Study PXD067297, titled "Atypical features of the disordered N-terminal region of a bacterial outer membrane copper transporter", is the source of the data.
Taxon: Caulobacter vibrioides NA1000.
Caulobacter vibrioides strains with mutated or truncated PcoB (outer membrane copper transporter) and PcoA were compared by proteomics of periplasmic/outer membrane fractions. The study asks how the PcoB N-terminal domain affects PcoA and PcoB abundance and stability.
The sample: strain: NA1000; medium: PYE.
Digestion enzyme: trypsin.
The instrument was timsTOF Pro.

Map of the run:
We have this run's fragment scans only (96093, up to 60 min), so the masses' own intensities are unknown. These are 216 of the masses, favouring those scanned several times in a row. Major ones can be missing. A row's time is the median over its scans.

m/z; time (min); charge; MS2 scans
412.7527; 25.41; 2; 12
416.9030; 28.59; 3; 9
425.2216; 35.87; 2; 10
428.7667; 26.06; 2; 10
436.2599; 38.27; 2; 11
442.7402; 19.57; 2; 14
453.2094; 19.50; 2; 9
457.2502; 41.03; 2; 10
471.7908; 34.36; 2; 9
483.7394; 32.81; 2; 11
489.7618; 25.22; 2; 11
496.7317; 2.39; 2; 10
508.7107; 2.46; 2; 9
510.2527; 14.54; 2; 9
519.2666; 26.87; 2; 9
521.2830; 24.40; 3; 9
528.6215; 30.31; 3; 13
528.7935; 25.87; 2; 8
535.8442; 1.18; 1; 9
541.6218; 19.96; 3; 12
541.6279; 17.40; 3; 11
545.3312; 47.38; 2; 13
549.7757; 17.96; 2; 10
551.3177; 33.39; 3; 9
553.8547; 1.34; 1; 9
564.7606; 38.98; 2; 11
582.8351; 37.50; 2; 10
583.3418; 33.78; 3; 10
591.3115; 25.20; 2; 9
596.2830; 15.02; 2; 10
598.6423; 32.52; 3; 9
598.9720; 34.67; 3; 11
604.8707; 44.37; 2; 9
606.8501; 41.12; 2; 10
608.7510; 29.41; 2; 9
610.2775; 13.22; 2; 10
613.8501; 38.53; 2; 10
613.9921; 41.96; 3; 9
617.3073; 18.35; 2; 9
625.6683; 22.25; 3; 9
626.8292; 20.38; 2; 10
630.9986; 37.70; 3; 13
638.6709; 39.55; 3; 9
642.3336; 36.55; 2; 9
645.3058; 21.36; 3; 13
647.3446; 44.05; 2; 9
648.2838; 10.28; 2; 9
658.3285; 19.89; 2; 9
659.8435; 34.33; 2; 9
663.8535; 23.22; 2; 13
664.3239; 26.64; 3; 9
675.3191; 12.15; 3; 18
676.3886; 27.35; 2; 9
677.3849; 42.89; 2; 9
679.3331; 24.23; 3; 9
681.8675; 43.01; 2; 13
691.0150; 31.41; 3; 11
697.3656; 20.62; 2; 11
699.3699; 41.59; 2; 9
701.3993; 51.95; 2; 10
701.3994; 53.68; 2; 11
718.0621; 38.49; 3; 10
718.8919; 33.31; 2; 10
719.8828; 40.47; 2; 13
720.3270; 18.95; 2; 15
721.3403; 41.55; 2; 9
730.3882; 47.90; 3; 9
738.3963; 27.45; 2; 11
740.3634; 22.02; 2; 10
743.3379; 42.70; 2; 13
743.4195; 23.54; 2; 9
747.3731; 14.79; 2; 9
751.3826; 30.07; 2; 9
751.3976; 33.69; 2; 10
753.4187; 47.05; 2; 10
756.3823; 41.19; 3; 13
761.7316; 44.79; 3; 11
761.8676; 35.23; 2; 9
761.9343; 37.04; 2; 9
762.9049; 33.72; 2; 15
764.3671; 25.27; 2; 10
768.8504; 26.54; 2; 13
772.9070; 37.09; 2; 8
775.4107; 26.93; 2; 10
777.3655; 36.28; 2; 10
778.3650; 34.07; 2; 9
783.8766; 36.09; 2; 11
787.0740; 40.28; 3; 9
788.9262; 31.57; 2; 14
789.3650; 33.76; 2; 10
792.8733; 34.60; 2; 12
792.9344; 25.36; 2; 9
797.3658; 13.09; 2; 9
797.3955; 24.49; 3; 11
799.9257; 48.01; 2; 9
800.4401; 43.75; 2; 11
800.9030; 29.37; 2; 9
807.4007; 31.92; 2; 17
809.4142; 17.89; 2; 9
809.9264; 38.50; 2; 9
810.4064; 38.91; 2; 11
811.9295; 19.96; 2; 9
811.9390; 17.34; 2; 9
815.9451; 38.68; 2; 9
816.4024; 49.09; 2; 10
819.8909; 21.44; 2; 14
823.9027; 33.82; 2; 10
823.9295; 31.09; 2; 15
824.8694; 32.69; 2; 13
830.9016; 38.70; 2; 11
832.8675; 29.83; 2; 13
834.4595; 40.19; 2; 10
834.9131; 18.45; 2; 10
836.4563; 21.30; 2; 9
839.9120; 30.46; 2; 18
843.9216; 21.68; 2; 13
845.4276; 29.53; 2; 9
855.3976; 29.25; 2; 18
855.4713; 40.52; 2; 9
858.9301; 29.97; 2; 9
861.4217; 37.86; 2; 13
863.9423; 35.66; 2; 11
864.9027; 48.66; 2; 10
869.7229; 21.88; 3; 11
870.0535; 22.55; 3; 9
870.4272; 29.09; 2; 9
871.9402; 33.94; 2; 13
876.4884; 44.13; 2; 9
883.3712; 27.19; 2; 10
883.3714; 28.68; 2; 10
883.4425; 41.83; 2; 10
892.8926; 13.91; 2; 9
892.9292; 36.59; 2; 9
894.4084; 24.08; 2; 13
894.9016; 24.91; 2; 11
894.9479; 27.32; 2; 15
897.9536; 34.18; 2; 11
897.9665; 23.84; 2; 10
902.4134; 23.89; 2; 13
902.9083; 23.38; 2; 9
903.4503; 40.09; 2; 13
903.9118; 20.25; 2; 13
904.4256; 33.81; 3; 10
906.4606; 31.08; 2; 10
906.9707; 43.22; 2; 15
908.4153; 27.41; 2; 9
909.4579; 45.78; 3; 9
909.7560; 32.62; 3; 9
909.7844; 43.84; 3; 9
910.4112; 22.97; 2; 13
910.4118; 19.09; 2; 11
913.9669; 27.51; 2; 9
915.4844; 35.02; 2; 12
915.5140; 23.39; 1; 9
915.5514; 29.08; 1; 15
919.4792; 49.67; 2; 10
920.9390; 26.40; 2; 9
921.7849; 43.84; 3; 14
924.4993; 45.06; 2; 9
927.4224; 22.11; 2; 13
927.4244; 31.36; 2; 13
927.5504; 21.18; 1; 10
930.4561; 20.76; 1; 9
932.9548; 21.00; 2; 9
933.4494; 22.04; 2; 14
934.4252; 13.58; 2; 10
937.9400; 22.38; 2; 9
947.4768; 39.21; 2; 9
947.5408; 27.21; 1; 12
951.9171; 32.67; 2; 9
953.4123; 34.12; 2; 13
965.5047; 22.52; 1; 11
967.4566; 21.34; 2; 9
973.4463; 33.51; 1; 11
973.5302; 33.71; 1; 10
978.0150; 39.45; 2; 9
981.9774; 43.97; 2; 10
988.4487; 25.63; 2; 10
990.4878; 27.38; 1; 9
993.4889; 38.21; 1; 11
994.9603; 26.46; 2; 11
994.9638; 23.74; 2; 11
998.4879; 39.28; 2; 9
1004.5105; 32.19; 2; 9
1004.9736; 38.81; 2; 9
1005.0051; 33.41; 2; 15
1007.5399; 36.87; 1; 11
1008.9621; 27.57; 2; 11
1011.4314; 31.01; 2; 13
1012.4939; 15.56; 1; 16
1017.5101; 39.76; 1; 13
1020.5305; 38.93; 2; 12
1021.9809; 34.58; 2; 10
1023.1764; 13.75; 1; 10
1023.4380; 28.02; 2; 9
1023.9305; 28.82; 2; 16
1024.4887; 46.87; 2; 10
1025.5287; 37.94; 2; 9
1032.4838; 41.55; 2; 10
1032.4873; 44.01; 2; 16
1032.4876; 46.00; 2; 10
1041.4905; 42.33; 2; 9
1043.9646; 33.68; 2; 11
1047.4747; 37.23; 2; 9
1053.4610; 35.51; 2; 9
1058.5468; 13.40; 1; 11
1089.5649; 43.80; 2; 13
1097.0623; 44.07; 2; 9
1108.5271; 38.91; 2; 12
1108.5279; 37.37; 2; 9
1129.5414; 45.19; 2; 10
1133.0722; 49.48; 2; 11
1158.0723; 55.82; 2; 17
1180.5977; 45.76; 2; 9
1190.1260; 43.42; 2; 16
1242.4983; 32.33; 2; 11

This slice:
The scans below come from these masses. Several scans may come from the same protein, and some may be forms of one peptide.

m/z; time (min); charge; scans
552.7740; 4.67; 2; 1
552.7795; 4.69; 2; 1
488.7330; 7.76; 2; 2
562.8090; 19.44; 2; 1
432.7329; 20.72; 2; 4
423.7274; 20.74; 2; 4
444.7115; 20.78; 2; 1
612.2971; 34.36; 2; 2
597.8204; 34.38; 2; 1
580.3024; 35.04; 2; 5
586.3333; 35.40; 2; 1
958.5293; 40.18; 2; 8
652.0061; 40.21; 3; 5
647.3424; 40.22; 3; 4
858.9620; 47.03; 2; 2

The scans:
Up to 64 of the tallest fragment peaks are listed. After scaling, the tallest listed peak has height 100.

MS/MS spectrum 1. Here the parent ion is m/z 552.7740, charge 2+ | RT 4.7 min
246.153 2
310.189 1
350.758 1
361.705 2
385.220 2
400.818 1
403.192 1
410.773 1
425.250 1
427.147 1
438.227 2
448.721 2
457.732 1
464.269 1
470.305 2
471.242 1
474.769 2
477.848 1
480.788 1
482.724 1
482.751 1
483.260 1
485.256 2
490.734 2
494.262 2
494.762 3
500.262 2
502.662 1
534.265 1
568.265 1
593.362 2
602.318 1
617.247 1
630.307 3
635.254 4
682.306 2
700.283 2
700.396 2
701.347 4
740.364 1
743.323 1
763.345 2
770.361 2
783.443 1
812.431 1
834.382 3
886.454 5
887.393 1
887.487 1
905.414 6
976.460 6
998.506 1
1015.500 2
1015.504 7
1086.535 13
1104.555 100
Labelled peaks:
| m/z | ion |
|---|---|
| 635.254 | y6 |
| 763.345 | y7 |
| 834.382 | y8 |
| 905.414 | y9 |
| 976.460 | y10 |
| 470.305 | b5 |
| 700.396 | b7 |
| 886.454 | b9 |
| 1015.504 | b10 |
| 617.247 | y6-H2O |
| 887.393 | y9-H2O |
| 1104.555 | prec |
Sequences that fit:
1. KAAAKTEEGEA	0.90

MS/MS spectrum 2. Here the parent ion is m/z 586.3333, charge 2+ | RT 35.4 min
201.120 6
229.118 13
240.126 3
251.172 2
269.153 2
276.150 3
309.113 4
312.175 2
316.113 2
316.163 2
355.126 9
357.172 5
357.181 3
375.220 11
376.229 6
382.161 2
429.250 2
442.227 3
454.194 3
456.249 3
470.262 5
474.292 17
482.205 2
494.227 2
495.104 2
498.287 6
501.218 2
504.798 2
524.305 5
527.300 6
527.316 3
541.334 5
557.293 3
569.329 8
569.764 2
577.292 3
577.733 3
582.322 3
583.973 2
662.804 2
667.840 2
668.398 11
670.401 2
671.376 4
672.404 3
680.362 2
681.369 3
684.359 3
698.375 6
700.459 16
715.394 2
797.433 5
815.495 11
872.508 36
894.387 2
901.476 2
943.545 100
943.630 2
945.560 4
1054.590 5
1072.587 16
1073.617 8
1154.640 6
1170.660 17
Labelled peaks:
| m/z | ion |
|---|---|
| 375.220 | y3 |
| 474.292 | y4 |
| 700.459 | y6 |
| 815.495 | y7 |
| 872.508 | y8 |
| 943.545 | y9 |
| 1072.587 | y10 |
| 229.118 | b2 |
| 357.181 | b4 |
| 698.375 | b7 |
| 797.433 | b8 |
| 454.194 | b5-H2O |
| 680.362 | b7-H2O |
| 201.120 | a2 |
Sequences that fit:
1. VQ(+0.98)AGDLLVVEK	0.99

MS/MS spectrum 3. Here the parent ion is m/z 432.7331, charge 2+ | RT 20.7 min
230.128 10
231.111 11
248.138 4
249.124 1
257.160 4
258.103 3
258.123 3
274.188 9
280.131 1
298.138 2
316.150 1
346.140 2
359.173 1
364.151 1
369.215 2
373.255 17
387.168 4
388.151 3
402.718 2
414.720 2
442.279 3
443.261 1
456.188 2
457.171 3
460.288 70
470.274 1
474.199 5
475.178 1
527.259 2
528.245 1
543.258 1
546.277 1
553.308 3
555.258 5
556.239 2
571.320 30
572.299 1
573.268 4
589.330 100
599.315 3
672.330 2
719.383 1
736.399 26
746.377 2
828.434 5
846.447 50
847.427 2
Labelled peaks:
| m/z | ion |
|---|---|
| 274.188 | y2 |
| 373.255 | y3 |
| 460.288 | y4 |
| 589.330 | y5 |
| 736.399 | y6 |
| 257.160 | y2-NH3 |
| 442.279 | y4-H2O |
| 443.261 | y4-NH3 |
| 571.320 | y5-H2O |
| 572.299 | y5-NH3 |
| 258.123 | b2-H2O |
| 387.168 | b3-H2O |
| 388.151 | b3-NH3 |
| 474.199 | b4-H2O |
| 475.178 | b4-NH3 |
| 573.268 | b5-H2O |
| 672.330 | b6-H2O |
| 248.138 | a2 |
| 298.138 | int ESV-H2O |
| 316.150 | int ESV |
| 346.140 | int FES-H2O |
| 364.151 | int FES |
Sequences that fit:
1. QFESVVR	0.99

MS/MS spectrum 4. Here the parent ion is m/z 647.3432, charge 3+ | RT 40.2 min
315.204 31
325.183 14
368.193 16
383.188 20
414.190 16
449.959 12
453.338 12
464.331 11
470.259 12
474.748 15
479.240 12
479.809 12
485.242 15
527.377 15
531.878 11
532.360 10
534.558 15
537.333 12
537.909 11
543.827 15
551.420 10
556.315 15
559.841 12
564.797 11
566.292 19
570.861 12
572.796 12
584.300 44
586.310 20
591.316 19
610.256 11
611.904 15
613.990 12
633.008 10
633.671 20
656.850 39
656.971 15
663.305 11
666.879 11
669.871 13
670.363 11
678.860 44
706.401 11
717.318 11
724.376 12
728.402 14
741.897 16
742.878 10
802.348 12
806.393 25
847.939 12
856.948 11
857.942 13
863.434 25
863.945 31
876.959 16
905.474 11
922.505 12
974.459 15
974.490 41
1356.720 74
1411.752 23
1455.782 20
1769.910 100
Labelled peaks:
| m/z | ion |
|---|---|
| 315.204 | y3 |
| 806.393 | y8 |
| 974.490 | y10 |
| 1356.720 | y14 |
| 678.860 | y14++ |
| 1455.782 | y15 |
| 728.402 | y15++ |
| 856.948 | y18++ |
| 1769.910 | y19 |
| 485.242 | b6 |
| 584.300 | b7 |
| 479.240 | y10-NH3++ |
| 586.310 | y12-NH3++ |
| 847.939 | y18-H2O++ |
| 566.292 | b7-H2O |
| 556.315 | a7 |
Sequences that fit:
1. GLGDAAVPATIPAPVEAAPAK + an aluminium ion in place of three protons (+23.958 Da) (site open)	0.40
2. something else	0.60

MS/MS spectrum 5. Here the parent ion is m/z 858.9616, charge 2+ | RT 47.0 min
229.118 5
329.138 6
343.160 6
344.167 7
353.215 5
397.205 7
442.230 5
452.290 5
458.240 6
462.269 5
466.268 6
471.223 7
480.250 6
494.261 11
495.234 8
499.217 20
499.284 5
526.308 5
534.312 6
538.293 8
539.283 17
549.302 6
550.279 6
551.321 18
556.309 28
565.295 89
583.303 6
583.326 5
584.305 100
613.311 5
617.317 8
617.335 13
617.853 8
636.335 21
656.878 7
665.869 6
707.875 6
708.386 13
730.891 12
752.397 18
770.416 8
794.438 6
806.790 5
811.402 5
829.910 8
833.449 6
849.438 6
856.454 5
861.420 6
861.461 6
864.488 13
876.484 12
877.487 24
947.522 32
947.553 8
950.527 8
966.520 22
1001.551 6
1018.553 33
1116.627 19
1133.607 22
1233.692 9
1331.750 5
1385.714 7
Labelled peaks:
| m/z | ion |
|---|---|
| 583.303 | y6 |
| 864.488 | y9 |
| 1133.607 | y12 |
| 343.160 | b4 |
| 584.305 | b7 |
| 752.397 | b9 |
| 966.520 | b11 |
| 565.295 | y6-H2O |
| 636.335 | y7-H2O |
| 947.522 | y10-H2O |
| 1018.553 | y11-H2O |
| 1116.627 | b13-H2O |
| 556.309 | a7 |
| 229.118 | int VE |
| 397.205 | int APVE |
| 494.261 | int PAPVE |
| 551.321 | int PATIPA |
Sequences that fit:
1. GLGDAAVPATIPAPVEAAP	0.75
2. something else	0.25

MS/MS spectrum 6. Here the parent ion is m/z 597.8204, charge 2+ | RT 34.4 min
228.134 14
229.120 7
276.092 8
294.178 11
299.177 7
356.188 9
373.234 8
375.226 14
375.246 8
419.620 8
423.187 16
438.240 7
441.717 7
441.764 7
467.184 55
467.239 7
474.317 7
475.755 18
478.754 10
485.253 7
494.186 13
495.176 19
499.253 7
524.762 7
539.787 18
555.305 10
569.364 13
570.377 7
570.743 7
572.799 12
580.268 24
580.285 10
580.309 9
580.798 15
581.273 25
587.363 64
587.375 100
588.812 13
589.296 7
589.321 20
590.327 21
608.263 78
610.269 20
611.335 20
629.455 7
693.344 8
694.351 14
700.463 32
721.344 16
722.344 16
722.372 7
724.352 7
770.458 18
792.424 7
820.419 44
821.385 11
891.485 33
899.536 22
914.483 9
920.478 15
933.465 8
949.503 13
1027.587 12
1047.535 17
Relative to scan 2, this peptide measures about 22.97 Da heavier. Recurring here: scan 2's y3 and y6. Shifted by that mass: scan 2's b7 to 721.344, b8 to 820.419.
Labelled peaks:
| m/z | ion |
|---|---|
| 375.226 | y3 |
| 587.375 | y5 |
| 700.463 | y6 |
| 228.134 | b2 |
| 356.188 | b4 |
| 495.176 | b5 |
| 608.263 | b6 |
| 721.344 | b7 |
| 820.419 | b8 |
| 569.364 | y5-H2O |
| 949.503 | y9-H2O |
| 467.184 | a5 |
| 580.268 | a6 |
| 693.344 | a7 |
| 588.812 | prec-H2O++ |
| 589.296 | prec-NH3++ |
Sequences that fit:
1. VQAGDLLVVEK with an aluminium ion in place of three protons (+23.958 Da) (unlocalised)	0.90

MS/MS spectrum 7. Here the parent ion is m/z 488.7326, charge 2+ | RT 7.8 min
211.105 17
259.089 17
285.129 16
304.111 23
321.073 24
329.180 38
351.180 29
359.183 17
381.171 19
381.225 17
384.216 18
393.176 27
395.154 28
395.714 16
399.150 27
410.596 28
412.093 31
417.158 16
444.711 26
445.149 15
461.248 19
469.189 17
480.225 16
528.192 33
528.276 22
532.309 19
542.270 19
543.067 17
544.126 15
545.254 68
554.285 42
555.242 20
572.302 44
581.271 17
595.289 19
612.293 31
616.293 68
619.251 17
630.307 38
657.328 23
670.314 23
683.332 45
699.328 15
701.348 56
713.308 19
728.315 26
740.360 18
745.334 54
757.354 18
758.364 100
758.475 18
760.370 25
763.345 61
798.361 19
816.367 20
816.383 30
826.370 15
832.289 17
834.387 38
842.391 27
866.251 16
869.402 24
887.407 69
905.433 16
Compared with scan 1, this peptide measures about 128.08 Da lighter. The peaks in common include that scan's y7, y8 and y9. Moved by the same mass: that scan's b7 to 572.302 (b6 here), b9 to 758.364 (b8 here), b10 to 887.407 (b9 here).
Labelled peaks:
| m/z | ion |
|---|---|
| 763.345 | y7 |
| 834.387 | y8 |
| 905.433 | y9 |
| 572.302 | b6 |
| 701.348 | b7 |
| 351.180 | b7++ |
| 758.364 | b8 |
| 887.407 | b9 |
| 745.334 | y7-H2O |
| 816.367 | y8-H2O |
| 554.285 | b6-H2O |
| 683.332 | b7-H2O |
| 740.360 | b8-H2O |
| 869.402 | b9-H2O |
| 480.225 | prec-NH3++ |
| 417.158 | int TEEG |
Sequences that fit:
1. AAAKTEEGEA	0.99

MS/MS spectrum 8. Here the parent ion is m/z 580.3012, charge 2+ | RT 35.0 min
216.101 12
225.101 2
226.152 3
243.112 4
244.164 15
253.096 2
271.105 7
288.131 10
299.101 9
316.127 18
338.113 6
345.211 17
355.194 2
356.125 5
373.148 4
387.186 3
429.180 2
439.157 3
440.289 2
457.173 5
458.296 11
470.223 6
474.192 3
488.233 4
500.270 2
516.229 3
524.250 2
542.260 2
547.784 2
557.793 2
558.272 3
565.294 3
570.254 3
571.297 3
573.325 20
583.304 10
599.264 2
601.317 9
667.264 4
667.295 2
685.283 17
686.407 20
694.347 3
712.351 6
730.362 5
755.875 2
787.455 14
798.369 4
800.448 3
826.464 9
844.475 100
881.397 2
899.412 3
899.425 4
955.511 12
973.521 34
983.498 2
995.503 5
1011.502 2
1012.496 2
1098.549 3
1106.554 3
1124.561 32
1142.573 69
Labelled peaks:
| m/z | ion |
|---|---|
| 244.164 | y2 |
| 345.211 | y3 |
| 458.296 | y4 |
| 573.325 | y5 |
| 686.407 | y6 |
| 787.455 | y7 |
| 844.475 | y8 |
| 973.521 | y9 |
| 316.127 | b2 |
| 373.148 | b3 |
| 474.192 | b4 |
| 226.152 | y2-H2O |
| 440.289 | y4-H2O |
| 826.464 | y8-H2O |
| 955.511 | y9-H2O |
| 288.131 | a2 |
| 571.297 | prec-H2O++ |
| 387.186 | int GTID |
Sequences that fit:
1. WEGTIDLTPK	0.99

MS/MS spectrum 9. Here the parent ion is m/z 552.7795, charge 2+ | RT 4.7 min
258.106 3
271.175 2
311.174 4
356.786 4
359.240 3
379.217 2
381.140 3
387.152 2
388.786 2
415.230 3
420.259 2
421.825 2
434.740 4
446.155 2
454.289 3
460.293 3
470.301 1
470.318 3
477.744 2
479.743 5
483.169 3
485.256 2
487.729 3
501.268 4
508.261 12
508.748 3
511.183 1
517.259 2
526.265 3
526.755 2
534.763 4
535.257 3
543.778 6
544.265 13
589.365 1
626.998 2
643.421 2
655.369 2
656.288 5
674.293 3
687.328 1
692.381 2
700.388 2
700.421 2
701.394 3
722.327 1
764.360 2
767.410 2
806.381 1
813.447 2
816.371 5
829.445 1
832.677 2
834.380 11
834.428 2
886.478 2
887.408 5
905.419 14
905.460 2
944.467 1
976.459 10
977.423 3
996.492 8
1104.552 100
The same precursor as scan 1 and at about the same time. Shared peaks include scan 1's b5, b7, y8, y9 and y10.
Labelled peaks:
| m/z | ion |
|---|---|
| 834.380 | y8 |
| 905.419 | y9 |
| 976.459 | y10 |
| 271.175 | b3 |
| 470.301 | b5 |
| 700.388 | b7 |
| 829.445 | b8 |
| 415.230 | b8++ |
| 886.478 | b9 |
| 508.261 | b10++ |
| 258.106 | y3-H2O |
| 387.152 | y4-H2O |
| 816.371 | y8-H2O |
| 887.408 | y9-H2O |
| 543.778 | prec-H2O++ |
| 544.265 | prec-NH3++ |
| 1104.552 | prec |
Sequences that fit:
1. KAAAKTEEGEA	0.99

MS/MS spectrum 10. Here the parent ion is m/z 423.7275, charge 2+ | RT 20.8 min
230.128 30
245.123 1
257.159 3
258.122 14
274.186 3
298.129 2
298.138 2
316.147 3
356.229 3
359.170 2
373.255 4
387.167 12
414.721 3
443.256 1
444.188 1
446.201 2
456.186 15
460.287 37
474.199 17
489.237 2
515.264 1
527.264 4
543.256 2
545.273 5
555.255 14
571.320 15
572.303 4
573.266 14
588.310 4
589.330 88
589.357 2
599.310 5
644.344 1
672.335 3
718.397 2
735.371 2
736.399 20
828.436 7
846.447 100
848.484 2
Labelled peaks: none
Sequences that fit: no reliable match

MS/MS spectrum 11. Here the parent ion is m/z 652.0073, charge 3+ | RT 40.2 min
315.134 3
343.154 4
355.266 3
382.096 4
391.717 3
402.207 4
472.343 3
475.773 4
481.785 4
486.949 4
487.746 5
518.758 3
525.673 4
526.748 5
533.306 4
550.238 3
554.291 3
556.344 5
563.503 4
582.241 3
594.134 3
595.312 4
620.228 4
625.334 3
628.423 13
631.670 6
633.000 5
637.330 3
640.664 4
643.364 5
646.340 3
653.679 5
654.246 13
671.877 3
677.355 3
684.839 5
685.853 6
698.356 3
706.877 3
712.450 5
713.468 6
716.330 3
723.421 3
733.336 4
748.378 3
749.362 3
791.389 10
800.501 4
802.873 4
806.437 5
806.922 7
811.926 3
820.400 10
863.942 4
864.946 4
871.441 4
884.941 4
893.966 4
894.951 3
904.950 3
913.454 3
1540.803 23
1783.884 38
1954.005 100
Labelled peaks: none
Sequences that fit: unknown

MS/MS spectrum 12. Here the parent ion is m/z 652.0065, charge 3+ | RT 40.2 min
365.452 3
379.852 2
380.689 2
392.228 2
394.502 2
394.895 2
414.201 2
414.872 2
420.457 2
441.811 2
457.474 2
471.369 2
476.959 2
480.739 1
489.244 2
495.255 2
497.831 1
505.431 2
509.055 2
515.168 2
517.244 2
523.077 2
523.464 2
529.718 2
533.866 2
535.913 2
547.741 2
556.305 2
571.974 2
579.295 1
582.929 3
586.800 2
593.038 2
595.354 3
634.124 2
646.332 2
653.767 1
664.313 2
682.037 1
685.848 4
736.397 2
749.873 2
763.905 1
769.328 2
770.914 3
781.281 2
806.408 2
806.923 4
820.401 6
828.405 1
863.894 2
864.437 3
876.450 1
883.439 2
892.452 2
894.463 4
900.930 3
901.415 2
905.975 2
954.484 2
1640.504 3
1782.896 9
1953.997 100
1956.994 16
Labelled peaks: none
Sequences that fit: not identified

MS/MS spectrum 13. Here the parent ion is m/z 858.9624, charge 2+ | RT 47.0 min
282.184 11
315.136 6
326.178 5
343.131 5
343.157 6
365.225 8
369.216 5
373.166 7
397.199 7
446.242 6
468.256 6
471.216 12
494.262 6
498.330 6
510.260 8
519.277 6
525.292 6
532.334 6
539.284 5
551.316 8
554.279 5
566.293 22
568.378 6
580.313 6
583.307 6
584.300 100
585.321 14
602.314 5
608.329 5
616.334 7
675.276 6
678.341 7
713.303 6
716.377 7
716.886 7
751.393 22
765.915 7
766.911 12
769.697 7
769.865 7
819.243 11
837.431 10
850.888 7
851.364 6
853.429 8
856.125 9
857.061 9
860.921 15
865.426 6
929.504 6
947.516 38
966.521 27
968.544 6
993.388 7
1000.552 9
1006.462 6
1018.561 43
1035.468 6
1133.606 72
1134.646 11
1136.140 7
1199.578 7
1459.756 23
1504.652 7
Labelled peaks:
| m/z | ion |
|---|---|
| 583.307 | y6 |
| 751.393 | y8 |
| 1133.606 | y12 |
| 343.157 | b4 |
| 584.300 | b7 |
| 853.429 | b10 |
| 966.521 | b11 |
| 1459.756 | b16 |
| 947.516 | y10-H2O |
| 1018.561 | y11-H2O |
| 566.293 | b7-H2O |
| 551.316 | int PATIPA |
Sequences that fit:
1. GLGDAAVPATIPAPVEAAP	0.90

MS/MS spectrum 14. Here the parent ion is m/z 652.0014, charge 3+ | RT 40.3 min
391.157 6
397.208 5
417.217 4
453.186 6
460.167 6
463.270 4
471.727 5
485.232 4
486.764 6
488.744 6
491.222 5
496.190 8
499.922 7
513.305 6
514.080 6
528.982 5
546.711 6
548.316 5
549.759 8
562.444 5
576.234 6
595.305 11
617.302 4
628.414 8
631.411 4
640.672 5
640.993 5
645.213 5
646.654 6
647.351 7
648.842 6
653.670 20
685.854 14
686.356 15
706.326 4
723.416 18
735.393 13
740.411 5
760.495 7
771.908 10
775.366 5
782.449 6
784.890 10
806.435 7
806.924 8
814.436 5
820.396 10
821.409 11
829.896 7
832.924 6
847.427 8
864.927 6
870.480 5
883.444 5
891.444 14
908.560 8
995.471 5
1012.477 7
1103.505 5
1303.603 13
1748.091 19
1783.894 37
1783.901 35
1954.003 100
Labelled peaks:
| m/z | ion |
|---|---|
| 820.396 | y8 |
| 891.444 | y9 |
| 685.854 | y14++ |
| 735.393 | y15++ |
| 806.435 | y17++ |
| 1783.894 | y19 |
| 595.305 | y19+++ |
| 485.232 | b6 |
| 706.326 | y7-NH3 |
| 883.444 | y19-H2O++ |
| 1954.003 | prec |
| 686.356 | y14++ M+1 |
Sequences that fit:
1. GLGDAAVPATIPAPVEAAPAK + a calcium ion in place of two protons (+37.947 Da) (site open)	0.30
2. something else	0.70

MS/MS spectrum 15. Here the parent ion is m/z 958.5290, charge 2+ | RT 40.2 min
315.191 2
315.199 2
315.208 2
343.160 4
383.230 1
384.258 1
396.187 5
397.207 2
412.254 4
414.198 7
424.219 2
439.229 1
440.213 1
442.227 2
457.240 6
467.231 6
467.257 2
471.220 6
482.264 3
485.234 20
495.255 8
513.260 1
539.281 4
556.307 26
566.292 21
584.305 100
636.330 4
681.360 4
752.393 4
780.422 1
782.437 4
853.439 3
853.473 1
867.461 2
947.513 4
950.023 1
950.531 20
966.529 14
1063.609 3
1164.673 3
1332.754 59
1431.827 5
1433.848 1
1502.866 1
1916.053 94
Against scan 13, this peptide measures about 199.13 Da heavier. The peaks in common include that scan's b4, b7, b10 and b11. Moved by the same mass: scan 13's y6 to 782.437 (y8 here), y8 to 950.531 (y10 here), y12 to 1332.754 (y14 here).
Labelled peaks:
| m/z | ion |
|---|---|
| 315.199 | y3 |
| 782.437 | y8 |
| 853.473 | y9 |
| 950.531 | y10 |
| 1063.609 | y11 |
| 1164.673 | y12 |
| 1332.754 | y14 |
| 1431.827 | y15 |
| 1502.866 | y16 |
| 343.160 | b4 |
| 414.198 | b5 |
| 485.234 | b6 |
| 584.305 | b7 |
| 681.360 | b8 |
| 752.393 | b9 |
| 853.439 | b10 |
| 966.529 | b11 |
| 467.257 | y10-NH3++ |
| 396.187 | b5-H2O |
| 467.231 | b6-H2O |
| 566.292 | b7-H2O |
| 457.240 | a6 |
| 556.307 | a7 |
| 950.023 | prec-NH3++ |
| 1916.053 | prec |
| 383.230 | int PATI |
| 397.207 | int APVE |
Sequences that fit:
1. GLGDAAVPATIPAPVEAAPAK	0.99

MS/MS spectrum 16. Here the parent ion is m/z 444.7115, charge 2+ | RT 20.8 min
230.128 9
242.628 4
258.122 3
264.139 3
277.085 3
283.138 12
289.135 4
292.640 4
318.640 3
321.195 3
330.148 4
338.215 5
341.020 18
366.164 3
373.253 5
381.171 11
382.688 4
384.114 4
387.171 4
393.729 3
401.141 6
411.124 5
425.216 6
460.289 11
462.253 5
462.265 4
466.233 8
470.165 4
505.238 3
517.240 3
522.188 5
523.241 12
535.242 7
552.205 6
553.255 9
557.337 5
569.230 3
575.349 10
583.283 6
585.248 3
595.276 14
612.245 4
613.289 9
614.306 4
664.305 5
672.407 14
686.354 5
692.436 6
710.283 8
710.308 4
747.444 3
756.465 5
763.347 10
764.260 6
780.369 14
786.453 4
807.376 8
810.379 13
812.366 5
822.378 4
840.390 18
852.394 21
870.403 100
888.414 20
Labelled peaks:
| m/z | ion |
|---|---|
| 373.253 | y3 |
| 460.289 | y4 |
| 613.289 | y5 |
| 595.276 | y5-H2O |
| 258.122 | b2-H2O |
| 411.124 | b3-H2O |
| 401.141 | a3 |
| 888.414 | prec |
Sequences that fit:
1. QFESVVR, carrying an aluminium ion in place of three protons (+23.958 Da) at an undetermined site	0.40
2. something else	0.60

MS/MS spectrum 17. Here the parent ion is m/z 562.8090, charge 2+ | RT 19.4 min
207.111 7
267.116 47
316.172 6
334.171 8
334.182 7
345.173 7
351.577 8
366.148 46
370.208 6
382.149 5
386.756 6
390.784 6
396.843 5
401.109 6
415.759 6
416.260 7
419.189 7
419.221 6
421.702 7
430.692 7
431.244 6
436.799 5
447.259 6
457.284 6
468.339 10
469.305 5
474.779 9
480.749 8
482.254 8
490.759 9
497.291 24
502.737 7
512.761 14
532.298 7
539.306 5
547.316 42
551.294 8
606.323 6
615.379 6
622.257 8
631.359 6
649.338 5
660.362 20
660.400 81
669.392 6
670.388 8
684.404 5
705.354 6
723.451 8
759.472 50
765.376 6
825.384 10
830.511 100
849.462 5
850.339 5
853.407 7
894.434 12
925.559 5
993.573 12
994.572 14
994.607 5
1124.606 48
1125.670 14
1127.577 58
Labelled peaks:
| m/z | ion |
|---|---|
| 547.316 | y5 |
| 660.400 | y6 |
| 759.472 | y7 |
| 830.511 | y8 |
| 415.759 | y8++ |
| 993.573 | y9 |
| 497.291 | y9++ |
| 366.148 | b3 |
| 480.749 | b9-H2O++ |
| 267.116 | a2 |
| 1124.606 | prec |
| 447.259 | int YAVI |
| 994.572 | y9 M+1 |
Sequences that fit:
1. MYAVIK(+57.02)TGGK	0.40
2. MYAVIKTGGK(+57.02)	0.20
3. something else	0.40

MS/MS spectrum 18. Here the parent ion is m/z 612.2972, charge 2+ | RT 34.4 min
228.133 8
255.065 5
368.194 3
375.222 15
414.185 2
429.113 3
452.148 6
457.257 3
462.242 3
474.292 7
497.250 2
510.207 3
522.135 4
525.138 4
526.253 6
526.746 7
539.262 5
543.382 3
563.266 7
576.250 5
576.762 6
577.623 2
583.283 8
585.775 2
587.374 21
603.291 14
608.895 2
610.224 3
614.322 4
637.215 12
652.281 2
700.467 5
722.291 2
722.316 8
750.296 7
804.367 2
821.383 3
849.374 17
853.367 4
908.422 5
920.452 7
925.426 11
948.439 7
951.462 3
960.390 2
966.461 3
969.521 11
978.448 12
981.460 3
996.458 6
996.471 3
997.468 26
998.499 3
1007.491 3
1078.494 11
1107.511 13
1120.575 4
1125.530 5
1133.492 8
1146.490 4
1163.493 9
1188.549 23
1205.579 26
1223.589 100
Compared with scan 6, this peptide measures about 28.95 Da heavier. Recurring here: that scan's b2, y3, y5 and y6. Moved by the same mass: scan 6's b6 to 637.215, b7 to 750.296, b8 to 849.374.
Labelled peaks:
| m/z | ion |
|---|---|
| 375.222 | y3 |
| 474.292 | y4 |
| 587.374 | y5 |
| 700.467 | y6 |
| 925.426 | y8 |
| 996.458 | y9 |
| 228.133 | b2 |
| 637.215 | b6 |
| 750.296 | b7 |
| 849.374 | b8 |
| 948.439 | b9 |
| 457.257 | y4-NH3 |
| 978.448 | y9-H2O |
| 1107.511 | y10-NH3 |
| 603.291 | prec-H2O++ |
| 1223.589 | prec |
Sequences that fit:
1. VQAGDLLVVEK, carrying an iron(III) ion in place of three protons (+52.911 Da) at an undetermined site	0.90

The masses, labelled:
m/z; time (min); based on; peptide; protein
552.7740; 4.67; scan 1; KAAAKTEEGEA; rplU
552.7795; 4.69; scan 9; KAAAKTEEGEA; rplU
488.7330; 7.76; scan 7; AAAKTEEGEA; rplU
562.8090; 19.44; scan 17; MYAVIK(+57.02)TGGK (only a guess); rplU, if the peptide is right
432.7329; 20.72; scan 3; QFESVVR; rplU
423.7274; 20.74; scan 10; unknown; -
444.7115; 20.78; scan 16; QFESVVR with an aluminium ion in place of three protons (+23.958 Da); the site is not settled (only a guess); rplU, if the peptide is right
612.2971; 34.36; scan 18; VQAGDLLVVEK, carrying an iron(III) ion in place of three protons (+52.911 Da) at an undetermined site; rplU
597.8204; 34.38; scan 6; VQAGDLLVVEK plus an aluminium ion in place of three protons (+23.958 Da), site not determined; rplU
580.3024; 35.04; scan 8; WEGTIDLTPK; rplU
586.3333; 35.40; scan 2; VQ(+0.98)AGDLLVVEK; rplU
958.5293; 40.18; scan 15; GLGDAAVPATIPAPVEAAPAK; rplU
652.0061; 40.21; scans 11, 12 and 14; GLGDAAVPATIPAPVEAAPAK + a calcium ion in place of two protons (+37.947 Da) (site open) (only a guess); rplU, if the peptide is right
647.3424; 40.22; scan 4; GLGDAAVPATIPAPVEAAPAK with an aluminium ion in place of three protons (+23.958 Da) (unlocalised) (only a guess); rplU, if the peptide is right
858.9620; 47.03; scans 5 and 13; GLGDAAVPATIPAPVEAAP; rplU

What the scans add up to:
- Scans 1, 2, 3, 6, 7, 8, 9, 13, 15 and 18: 7 peptides of Large ribosomal subunit protein bL21 (rplU, Q9ABB2). These scans cover residues 14-24, 91-97, 110-119, 128-148 and 161-171 of its 171 residues. Scans 4, 5, 14, 16 and 17 may belong here too.